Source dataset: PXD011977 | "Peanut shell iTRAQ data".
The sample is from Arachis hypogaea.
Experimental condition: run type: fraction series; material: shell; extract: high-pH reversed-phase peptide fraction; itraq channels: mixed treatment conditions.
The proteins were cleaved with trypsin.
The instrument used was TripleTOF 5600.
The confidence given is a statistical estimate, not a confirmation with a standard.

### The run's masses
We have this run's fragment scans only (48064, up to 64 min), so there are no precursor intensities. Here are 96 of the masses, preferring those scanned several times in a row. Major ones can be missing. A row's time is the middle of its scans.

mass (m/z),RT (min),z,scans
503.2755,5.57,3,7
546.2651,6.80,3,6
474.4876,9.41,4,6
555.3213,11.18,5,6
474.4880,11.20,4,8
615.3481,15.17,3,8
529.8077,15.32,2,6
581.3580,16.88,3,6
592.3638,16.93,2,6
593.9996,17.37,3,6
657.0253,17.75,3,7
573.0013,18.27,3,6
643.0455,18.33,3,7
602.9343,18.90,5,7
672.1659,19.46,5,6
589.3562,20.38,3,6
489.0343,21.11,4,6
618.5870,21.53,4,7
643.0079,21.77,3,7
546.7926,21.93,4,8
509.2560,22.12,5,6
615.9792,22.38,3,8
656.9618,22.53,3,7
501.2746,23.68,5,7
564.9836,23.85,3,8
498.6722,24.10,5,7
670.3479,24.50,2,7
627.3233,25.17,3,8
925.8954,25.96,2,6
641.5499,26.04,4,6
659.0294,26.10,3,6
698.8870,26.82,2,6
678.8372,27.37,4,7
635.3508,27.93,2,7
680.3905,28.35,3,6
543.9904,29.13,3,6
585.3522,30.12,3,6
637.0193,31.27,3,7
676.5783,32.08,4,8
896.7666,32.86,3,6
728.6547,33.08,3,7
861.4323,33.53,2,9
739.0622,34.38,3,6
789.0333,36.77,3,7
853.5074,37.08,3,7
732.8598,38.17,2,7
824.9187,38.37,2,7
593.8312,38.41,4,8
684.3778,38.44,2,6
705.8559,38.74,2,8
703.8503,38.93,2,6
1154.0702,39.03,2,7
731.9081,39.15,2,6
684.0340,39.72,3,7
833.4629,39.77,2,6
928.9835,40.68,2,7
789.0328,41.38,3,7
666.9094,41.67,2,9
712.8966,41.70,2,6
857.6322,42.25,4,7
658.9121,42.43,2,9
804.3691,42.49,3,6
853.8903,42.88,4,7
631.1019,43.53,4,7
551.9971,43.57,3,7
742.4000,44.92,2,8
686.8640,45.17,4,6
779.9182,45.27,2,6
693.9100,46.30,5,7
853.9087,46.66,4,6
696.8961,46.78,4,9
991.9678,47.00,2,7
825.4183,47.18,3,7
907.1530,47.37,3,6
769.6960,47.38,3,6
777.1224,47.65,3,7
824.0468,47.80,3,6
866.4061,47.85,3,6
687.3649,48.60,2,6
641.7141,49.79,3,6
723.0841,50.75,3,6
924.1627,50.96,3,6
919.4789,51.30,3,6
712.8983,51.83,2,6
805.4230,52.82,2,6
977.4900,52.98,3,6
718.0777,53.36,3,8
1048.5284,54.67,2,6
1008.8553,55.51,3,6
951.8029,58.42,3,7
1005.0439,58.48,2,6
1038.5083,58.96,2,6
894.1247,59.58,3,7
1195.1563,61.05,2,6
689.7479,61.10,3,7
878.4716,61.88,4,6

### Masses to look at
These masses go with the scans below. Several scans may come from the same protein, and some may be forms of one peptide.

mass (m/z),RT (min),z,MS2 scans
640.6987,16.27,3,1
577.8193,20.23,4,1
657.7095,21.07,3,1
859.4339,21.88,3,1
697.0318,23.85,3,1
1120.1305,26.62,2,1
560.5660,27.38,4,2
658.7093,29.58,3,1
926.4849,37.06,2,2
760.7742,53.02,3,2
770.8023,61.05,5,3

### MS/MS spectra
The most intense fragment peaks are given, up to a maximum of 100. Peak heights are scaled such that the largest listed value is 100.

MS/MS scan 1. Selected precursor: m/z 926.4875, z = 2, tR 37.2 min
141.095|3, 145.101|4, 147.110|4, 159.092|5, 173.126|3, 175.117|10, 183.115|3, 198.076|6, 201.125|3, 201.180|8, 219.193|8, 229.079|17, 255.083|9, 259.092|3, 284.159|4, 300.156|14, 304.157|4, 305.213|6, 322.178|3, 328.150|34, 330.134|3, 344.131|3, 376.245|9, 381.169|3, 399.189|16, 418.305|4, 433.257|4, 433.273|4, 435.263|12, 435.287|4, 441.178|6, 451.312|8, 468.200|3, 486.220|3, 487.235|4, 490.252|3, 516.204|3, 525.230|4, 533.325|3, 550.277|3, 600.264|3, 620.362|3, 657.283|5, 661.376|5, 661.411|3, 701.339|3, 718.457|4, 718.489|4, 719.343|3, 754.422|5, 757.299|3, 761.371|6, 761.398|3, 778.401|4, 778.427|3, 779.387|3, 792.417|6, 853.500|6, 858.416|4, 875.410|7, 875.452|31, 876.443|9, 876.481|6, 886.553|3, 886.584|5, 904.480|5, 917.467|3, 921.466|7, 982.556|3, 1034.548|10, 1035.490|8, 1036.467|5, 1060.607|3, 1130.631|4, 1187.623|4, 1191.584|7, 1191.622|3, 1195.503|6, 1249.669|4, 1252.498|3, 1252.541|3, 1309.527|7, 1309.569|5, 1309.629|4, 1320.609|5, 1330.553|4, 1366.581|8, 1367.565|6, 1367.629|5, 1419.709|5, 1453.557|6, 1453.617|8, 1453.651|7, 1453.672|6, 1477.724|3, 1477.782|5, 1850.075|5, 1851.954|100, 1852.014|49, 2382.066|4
Proposed sequence: (itraq8)-AGVEMWTAVIGGSGGR
P(correct): 90%
Source protein: RING-type E3 ubiquitin transferase (Ahy_A10g047014, A0A445B1C0)
Fragment annotation: 1851.954: p; 175.117: y1; 376.245: b1; 1191.584: y12; 792.417: b5; 305.213: intact tag; 1320.609: y13; 159.092: imm. W; 661.376: b4; 1419.709: y14; 433.273: b2; 1249.669: b9; 701.339: y14-H2O²⁺; 917.467: p-H2O²⁺

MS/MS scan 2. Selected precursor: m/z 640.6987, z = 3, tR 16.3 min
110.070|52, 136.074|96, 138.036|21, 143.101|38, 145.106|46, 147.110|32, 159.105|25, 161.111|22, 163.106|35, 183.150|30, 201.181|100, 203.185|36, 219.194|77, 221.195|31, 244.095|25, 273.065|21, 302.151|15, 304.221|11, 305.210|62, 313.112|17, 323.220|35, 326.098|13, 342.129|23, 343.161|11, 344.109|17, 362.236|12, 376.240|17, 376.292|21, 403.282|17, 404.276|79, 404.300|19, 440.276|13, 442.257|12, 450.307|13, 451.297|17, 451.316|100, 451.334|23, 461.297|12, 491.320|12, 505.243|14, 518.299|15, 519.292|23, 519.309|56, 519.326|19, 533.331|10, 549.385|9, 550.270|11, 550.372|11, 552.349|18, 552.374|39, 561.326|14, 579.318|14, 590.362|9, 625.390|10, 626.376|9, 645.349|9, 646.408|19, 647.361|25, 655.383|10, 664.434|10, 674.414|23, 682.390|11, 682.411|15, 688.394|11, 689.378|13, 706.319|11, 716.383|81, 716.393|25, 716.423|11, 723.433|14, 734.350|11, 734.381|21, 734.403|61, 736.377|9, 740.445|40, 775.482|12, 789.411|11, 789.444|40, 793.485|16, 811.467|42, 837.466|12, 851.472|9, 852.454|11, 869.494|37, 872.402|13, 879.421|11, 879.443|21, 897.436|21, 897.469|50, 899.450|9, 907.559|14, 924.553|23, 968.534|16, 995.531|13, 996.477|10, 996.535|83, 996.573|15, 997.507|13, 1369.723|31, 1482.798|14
Proposed sequence: (itraq8)-VN(deam)QSYVIATSTK(itraq8)
P(correct): 98%
Source protein: 60S ribosomal protein L6 (Ahy_B06g084108, A0A444YQZ9)
Fragment annotation: 451.316: y1; 136.074: imm. Y; 996.535: b6; 404.276: b1; 305.210: intact tag; 734.403: b4; 519.309: b2; 897.469: b5; 811.467: y5; 740.445: y4; 552.374: y2; 716.393: b4-H2O; 647.361: b3; 924.553: y6; 376.292: a1; 879.443: b5-H2O; 968.534: a6; 793.485: y5-H2O; 723.433: y4-NH3; 491.320: a2

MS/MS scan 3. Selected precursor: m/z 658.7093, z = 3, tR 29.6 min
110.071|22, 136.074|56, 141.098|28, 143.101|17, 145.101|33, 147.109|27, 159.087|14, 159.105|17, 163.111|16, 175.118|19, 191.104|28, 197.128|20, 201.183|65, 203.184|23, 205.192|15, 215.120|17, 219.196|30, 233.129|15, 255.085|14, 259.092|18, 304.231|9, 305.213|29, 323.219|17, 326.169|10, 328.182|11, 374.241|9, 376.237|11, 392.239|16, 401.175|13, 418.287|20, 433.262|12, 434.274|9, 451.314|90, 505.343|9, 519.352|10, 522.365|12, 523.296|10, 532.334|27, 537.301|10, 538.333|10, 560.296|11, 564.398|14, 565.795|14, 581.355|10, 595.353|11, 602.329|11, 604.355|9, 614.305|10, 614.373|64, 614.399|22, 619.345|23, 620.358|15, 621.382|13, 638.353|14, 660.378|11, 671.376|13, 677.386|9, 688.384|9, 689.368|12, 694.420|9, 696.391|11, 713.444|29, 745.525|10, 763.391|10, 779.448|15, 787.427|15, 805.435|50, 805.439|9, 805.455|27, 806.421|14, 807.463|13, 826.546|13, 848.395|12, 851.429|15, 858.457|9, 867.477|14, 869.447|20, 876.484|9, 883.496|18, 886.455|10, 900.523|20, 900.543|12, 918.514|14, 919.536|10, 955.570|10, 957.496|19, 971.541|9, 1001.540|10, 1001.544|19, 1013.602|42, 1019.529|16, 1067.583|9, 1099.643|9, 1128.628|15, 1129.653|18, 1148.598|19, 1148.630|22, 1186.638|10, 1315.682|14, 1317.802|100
Proposed sequence: (itraq8)-SLDGQITEIVYK(itraq8)
P(correct): 90%
Source protein: WRKY domain-containing protein (Ahy_B07g087169, A0A444YBJ5)
Fragment annotation: 451.314: y1; 614.373: y2; 136.074: imm. Y; 805.435: b5; 305.213: intact tag; 713.444: y3; 900.523: b6-H2O; 1148.598: b8; 1001.544: b7-H2O; 392.239: b1; 787.427: b5-H2O; 620.358: b3; 918.514: b6; 826.546: y4; 955.570: y5; 677.386: b4

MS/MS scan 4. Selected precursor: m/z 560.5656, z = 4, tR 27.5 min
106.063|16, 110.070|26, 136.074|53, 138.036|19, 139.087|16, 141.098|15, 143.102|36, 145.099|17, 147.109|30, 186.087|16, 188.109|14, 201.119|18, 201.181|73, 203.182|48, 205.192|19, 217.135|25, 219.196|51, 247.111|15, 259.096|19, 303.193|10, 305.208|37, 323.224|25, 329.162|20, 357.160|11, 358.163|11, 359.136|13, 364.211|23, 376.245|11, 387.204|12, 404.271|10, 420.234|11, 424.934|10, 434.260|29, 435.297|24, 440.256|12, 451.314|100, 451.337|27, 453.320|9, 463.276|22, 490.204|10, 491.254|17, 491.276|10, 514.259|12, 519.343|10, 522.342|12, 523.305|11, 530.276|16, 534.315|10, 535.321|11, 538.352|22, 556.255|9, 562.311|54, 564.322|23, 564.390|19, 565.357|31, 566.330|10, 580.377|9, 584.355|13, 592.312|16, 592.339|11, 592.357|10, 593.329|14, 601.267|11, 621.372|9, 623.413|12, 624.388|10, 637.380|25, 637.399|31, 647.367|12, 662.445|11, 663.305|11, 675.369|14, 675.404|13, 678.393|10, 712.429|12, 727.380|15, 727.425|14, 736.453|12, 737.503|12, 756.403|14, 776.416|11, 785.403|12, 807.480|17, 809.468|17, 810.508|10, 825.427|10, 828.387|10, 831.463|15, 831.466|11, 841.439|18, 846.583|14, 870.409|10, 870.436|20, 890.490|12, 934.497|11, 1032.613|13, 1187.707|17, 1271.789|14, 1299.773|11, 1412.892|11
Proposed sequence: (itraq8)-EGAITGGPAFVQAVGEK(itraq8)
P(correct): 99%
Source protein: UPF0603 protein (Ahy_B09g096649, A0A444XLM2)
Fragment annotation: 451.314: y1; 562.311: b3; 434.260: b1; 637.380: y3; 463.276: a2; 807.480: y5; 675.404: b4; 890.490: b7; 736.453: y4; 491.276: b2; 534.315: a3

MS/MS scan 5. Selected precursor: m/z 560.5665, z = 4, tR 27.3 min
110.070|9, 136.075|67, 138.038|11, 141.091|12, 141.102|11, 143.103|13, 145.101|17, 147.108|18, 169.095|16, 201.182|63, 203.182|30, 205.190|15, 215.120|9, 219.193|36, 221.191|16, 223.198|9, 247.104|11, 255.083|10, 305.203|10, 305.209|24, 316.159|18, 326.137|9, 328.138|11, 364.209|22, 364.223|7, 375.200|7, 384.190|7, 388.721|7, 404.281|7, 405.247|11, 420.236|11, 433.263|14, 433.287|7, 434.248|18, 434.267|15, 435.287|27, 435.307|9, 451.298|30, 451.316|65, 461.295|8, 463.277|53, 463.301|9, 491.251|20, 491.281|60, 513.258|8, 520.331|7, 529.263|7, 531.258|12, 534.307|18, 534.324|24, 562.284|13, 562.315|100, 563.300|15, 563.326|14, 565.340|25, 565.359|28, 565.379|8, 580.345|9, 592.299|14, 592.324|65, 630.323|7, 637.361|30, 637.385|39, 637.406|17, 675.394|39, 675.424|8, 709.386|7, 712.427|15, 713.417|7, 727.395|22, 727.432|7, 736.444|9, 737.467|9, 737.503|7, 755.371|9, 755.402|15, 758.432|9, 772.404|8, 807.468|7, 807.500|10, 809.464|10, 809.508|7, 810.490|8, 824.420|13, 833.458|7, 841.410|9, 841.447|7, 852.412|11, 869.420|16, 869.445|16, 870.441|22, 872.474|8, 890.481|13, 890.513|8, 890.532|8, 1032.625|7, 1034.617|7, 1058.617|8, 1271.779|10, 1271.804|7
The same precursor as scan 4 and at about the same time. The peaks in common include that scan's b2, b3, b4, b7, y1, y3 and y4.
Proposed sequence: (itraq8)-EGAITGGPAFVQAVGEK(itraq8)
P(correct): 99%
Source protein: UPF0603 protein (Ahy_B09g096649, A0A444XLM2)
Fragment annotation: 562.315: b3; 451.316: y1; 491.281: b2; 463.277: a2; 675.394: b4; 637.385: y3; 534.324: a3; 305.209: intact tag; 434.248: b1; 563.326: y2-NH3; 890.481: b7; 807.500: y5; 758.432: b5-H2O; 736.444: y4; 872.474: b7-H2O; 375.200: internal-FVQ; 1034.617: y7; 833.458: b6

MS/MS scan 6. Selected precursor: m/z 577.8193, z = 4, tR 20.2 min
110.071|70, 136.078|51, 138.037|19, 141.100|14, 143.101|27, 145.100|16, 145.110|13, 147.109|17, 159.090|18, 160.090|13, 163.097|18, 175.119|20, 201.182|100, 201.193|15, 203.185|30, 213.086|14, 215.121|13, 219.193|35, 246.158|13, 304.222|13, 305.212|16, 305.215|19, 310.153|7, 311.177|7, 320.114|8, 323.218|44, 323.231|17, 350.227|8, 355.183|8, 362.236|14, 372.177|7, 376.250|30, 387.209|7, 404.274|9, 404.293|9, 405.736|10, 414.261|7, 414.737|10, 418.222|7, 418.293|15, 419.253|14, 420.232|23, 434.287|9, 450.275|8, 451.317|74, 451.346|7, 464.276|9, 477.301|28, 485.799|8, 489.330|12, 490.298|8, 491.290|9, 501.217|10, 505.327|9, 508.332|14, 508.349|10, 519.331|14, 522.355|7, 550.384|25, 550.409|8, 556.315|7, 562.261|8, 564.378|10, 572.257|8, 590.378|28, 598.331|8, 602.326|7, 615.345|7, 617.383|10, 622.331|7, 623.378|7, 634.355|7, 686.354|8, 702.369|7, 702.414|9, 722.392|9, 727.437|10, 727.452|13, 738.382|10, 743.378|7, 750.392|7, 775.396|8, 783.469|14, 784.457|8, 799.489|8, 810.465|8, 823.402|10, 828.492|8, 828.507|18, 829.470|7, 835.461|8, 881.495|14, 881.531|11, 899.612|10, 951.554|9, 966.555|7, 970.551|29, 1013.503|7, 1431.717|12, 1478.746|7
Proposed sequence: (itraq8)-TALHTAAMTNDVDLVK(itraq8)
P(correct): 98%
Source protein: RING-type E3 ubiquitin transferase (Ahy_A10g047014, A0A445B1C0)
Fragment annotation: 451.317: y1; 110.071: imm. H; 970.551: b7; 590.378: b3; 477.301: b2; 550.384: y2; 305.212: intact tag; 1431.717: b11; 881.531: b6-H2O; 405.736: b5-H2O²⁺; 823.402: b13²⁺; 727.437: b4; 434.287: y1-NH3; 450.275: b6²⁺; 828.492: b5; 810.465: b5-H2O; 310.153: internal-HTA

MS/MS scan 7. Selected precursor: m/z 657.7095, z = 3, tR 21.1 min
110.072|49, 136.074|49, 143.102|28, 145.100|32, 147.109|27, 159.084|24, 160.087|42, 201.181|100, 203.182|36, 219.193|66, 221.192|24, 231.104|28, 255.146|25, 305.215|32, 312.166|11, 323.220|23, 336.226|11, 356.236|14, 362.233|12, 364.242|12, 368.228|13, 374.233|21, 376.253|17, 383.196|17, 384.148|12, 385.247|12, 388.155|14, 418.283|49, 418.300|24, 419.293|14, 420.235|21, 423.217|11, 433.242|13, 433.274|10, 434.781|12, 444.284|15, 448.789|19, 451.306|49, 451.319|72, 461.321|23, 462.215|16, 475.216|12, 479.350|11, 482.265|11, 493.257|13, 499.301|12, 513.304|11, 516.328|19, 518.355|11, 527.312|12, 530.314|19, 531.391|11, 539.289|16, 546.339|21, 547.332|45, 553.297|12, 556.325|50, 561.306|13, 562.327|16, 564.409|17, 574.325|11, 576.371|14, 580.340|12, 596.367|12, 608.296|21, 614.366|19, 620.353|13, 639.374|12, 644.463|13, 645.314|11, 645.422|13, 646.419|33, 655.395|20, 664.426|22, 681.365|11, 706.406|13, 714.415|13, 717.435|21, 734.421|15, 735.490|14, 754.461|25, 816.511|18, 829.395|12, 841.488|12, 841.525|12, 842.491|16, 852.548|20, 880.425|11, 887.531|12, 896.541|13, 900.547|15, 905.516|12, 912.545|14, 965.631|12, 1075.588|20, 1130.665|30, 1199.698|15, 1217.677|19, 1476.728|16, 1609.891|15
Proposed sequence: (itraq8)-RLPPQYASVVGGGIPR
P(correct): 90%
Source protein: RING-type E3 ubiquitin transferase (Ahy_A10g047014, A0A445B1C0)
Fragment annotation: 556.325: y6; 136.074: imm. Y; 305.215: intact tag; 1130.665: b7; 754.461: y8; 255.146: y2-NH3; 461.321: b1; 655.395: y7; 1075.588: y11; 530.314: b6²⁺; 1217.677: b8; 448.789: b5²⁺; 539.289: y6-NH3; 1199.698: b8-H2O; 368.228: y3-NH3; 841.488: y9; 499.301: y5; 336.226: b3²⁺; 482.265: y5-NH3

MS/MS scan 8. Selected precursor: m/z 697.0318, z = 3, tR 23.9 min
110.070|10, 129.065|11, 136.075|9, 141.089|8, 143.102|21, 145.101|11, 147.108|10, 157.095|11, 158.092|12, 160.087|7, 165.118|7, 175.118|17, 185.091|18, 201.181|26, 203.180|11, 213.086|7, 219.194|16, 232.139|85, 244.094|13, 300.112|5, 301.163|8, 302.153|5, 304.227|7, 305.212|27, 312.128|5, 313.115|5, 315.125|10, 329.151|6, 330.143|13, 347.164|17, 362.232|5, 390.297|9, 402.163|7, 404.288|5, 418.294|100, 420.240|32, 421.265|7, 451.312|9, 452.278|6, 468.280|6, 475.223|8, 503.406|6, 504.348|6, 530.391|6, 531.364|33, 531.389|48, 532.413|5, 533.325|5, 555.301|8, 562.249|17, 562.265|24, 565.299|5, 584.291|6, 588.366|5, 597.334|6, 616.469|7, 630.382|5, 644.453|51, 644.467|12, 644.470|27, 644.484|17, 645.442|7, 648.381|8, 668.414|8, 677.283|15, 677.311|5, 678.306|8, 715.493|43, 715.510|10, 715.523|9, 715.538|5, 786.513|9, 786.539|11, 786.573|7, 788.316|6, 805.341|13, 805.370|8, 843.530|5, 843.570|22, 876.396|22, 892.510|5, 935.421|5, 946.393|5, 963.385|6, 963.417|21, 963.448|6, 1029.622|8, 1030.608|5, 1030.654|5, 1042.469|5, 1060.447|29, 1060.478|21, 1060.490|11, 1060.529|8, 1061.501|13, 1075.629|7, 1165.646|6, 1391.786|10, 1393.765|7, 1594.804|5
Proposed sequence: (itraq8)-ILLAAGADPSAQDSQN(deam)GR
P(correct): 99%
Source protein: RING-type E3 ubiquitin transferase (Ahy_A10g047014, A0A445B1C0)
Fragment annotation: 418.294: b1; 232.139: y2; 531.389: b2; 305.212: intact tag; 562.265: y5; 876.396: y8; 843.570: b6; 1060.478: y10; 963.417: y9; 347.164: y3; 175.118: y1; 677.283: y6; 805.341: y7; 244.094: internal-GAD; 330.143: y3-NH3; 644.467: b3; 158.092: y1-NH3; 786.539: b5; 715.510: b4; 390.297: a1; 1029.622: b8; 475.223: y4; 402.163: internal-SAQD; 616.469: a3; 788.316: y7-NH3; 946.393: y9-NH3; 1042.469: y10-H2O

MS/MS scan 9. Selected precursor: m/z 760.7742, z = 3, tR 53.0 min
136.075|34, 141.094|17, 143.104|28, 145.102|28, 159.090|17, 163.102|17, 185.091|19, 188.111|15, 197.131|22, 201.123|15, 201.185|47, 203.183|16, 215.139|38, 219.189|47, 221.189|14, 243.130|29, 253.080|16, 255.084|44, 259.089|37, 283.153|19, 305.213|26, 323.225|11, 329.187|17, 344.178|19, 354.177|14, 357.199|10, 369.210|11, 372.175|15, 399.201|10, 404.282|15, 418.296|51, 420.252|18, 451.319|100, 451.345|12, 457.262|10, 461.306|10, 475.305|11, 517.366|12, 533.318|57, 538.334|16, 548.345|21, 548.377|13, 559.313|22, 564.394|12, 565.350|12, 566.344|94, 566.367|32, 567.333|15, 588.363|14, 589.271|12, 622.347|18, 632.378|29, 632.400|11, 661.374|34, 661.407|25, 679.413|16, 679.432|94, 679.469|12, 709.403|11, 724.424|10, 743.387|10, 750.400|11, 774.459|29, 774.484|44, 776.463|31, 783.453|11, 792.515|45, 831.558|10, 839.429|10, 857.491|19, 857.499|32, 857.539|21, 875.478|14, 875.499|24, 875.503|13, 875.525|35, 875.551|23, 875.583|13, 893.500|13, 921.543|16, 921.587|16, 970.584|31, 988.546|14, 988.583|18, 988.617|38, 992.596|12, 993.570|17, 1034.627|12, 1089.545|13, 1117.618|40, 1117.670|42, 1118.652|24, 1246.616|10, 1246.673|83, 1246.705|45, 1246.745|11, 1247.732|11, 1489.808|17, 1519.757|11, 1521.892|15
Proposed sequence: (itraq8)-IDQITLEELEILDK(itraq8)
P(correct): 99%
Source protein: 60S ribosomal protein L6 (Ahy_B06g084108, A0A444YQZ9)
Fragment annotation: 451.319: y1; 679.432: y3; 566.344: y2; 1246.673: b8; 533.318: b2; 418.296: b1; 792.515: y4; 774.484: y4-H2O; 1117.618: b7; 661.374: b3; 857.499: b5-H2O; 970.584: b6-H2O; 774.459: b4; 661.407: y3-H2O; 548.345: y2-H2O; 344.178: internal-TLE; 988.583: b6; 1489.808: y10-NH3; 921.543: y5; 372.175: internal-LEE; 875.503: b5; 1034.627: y6; 457.262: internal-ITLE

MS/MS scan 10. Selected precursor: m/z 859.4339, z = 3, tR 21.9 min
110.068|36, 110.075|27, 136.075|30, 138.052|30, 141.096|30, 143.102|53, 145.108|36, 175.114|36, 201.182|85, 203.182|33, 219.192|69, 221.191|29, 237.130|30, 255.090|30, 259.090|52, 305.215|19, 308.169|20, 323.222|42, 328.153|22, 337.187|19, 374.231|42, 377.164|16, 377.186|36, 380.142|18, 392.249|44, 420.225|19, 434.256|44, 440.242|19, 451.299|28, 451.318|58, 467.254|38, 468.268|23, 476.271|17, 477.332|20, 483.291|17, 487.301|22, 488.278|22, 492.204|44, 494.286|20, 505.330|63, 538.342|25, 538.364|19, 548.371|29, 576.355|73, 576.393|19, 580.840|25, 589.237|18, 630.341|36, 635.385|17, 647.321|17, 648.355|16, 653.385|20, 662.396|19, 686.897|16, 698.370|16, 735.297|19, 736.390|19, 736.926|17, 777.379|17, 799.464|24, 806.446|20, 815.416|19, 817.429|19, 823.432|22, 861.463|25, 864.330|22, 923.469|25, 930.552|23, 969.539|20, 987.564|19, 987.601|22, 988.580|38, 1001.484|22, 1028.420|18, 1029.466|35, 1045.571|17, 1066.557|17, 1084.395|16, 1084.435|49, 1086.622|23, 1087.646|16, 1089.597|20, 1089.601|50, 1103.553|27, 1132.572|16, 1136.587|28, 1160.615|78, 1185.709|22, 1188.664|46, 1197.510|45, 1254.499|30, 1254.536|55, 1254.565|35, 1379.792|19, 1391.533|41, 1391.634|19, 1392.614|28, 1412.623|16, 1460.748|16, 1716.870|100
Proposed sequence: (itraq8)-SIAPGSIGVVHGIGYEQDDSDR
P(correct): 99%
Source protein: RING-type E3 ubiquitin transferase (Ahy_A10g047014, A0A445B1C0)
Fragment annotation: 576.355: b3; 505.330: b2; 1254.536: y11; 1084.435: y9; 1197.510: y10; 392.249: b1; 492.204: y4; 136.075: imm. Y; 548.371: a3; 799.464: b6-H2O; 930.552: b7; 1185.709: b10; 864.330: y7; 477.332: a2; 308.169: internal-HGI; 987.564: b8; 735.297: y6; 1379.792: b12

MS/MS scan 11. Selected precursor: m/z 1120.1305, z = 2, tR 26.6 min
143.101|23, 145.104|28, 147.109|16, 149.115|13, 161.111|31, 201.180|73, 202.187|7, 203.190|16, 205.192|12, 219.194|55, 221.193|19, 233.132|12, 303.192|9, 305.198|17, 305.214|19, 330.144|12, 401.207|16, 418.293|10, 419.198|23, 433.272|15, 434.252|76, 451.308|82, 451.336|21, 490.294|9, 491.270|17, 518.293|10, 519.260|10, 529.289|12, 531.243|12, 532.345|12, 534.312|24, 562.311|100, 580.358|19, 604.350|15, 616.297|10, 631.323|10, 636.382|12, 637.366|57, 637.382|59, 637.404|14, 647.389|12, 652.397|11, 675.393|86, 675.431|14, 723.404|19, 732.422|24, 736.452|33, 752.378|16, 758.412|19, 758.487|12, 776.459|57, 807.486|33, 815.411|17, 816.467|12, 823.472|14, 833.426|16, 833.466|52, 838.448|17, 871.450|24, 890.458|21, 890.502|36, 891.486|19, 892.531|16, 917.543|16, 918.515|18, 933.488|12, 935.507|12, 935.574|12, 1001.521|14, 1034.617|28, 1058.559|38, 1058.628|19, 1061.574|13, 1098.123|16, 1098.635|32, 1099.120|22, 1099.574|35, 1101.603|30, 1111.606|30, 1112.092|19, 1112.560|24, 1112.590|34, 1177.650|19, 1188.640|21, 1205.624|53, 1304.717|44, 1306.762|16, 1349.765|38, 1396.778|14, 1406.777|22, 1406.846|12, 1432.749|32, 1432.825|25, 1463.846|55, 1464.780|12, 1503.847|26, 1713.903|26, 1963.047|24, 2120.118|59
The same neutral mass as scan 5, in a different charge state. Recurring here: that scan's b3, b4, b6, b7, y3, y4, y5 and y7.
Proposed sequence: (itraq8)-EGAITGGPAFVQAVGEK(itraq8)
P(correct): 99%
Source protein: UPF0603 protein (Ahy_B09g096649, A0A444XLM2)
Fragment annotation: 562.311: b3; 675.393: b4; 434.252: b1; 637.382: y3; 776.459: b5; 1205.624: b10; 833.466: b6; 1304.717: b11; 1349.765: y10; 1058.559: b9; 890.502: b7; 736.452: y4; 807.486: y5; 1432.749: b12; 1111.606: p-NH3²⁺; 1034.617: y7; 732.422: y12²⁺; 534.312: a3; 1406.777: y11; 580.358: y2; 723.404: y12-H2O²⁺; 1177.650: a10; 918.515: y6-NH3; 491.270: b2; 917.543: y6-H2O

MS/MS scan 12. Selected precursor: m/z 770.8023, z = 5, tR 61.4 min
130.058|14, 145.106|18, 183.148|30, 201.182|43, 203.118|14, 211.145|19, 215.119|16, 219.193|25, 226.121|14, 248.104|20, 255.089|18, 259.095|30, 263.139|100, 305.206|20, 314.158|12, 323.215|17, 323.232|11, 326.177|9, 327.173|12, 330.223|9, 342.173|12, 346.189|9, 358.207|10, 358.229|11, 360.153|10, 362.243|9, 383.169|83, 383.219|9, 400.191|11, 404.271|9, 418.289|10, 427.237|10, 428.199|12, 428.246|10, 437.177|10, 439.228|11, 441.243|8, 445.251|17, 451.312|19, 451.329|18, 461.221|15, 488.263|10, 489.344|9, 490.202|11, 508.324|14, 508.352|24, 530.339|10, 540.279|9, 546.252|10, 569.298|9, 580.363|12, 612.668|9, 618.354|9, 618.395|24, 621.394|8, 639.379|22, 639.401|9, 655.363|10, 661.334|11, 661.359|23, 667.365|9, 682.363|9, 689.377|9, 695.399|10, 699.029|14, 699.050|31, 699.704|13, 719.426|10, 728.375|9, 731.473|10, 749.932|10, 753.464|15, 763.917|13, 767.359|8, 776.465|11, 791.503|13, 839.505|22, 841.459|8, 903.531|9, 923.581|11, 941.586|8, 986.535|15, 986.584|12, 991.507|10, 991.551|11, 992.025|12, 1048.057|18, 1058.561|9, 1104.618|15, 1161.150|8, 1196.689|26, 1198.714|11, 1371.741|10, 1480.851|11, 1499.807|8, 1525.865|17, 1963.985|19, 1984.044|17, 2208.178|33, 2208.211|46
Proposed sequence: no confident match

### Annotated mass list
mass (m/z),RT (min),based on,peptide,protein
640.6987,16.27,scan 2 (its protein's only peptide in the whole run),(itraq8)-VN(deam)QSYVIATSTK(itraq8),60S ribosomal protein L6 (A0A444YQZ9) (rests on one peptide)
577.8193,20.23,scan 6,(itraq8)-TALHTAAMTNDVDLVK(itraq8),RING-type E3 ubiquitin transferase (A0A445B1C0)
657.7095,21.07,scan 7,(itraq8)-RLPPQYASVVGGGIPR,RING-type E3 ubiquitin transferase (A0A445B1C0)
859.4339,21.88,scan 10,(itraq8)-SIAPGSIGVVHGIGYEQDDSDR,RING-type E3 ubiquitin transferase (A0A445B1C0)
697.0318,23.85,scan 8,(itraq8)-ILLAAGADPSAQDSQN(deam)GR,RING-type E3 ubiquitin transferase (A0A445B1C0)
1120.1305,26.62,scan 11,(itraq8)-EGAITGGPAFVQAVGEK(itraq8),UPF0603 protein (A0A444XLM2)
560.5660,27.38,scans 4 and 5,(itraq8)-EGAITGGPAFVQAVGEK(itraq8),UPF0603 protein (A0A444XLM2)
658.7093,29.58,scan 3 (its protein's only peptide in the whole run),(itraq8)-SLDGQITEIVYK(itraq8),WRKY domain-containing protein (A0A444YBJ5) (rests on one peptide)
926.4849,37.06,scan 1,(itraq8)-AGVEMWTAVIGGSGGR,RING-type E3 ubiquitin transferase (A0A445B1C0)
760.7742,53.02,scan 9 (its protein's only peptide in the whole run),(itraq8)-IDQITLEELEILDK(itraq8),60S ribosomal protein L6 (A0A444YQZ9) (rests on one peptide)
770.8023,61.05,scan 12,not assigned,-

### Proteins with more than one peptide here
- Scans 1, 6, 7, 8 and 10: 5 peptides of RING-type E3 ubiquitin transferase (Ahy_A10g047014, A0A445B1C0). These scans cover residues 162-177, 396-411, 724-757 and 1400-1421 of its 1637 residues.
- Scans 2 and 9: 2 peptides of 60S ribosomal protein L6 (Ahy_B06g084108, A0A444YQZ9). These scans cover residues 135-146 and 419-432 of its 534 residues.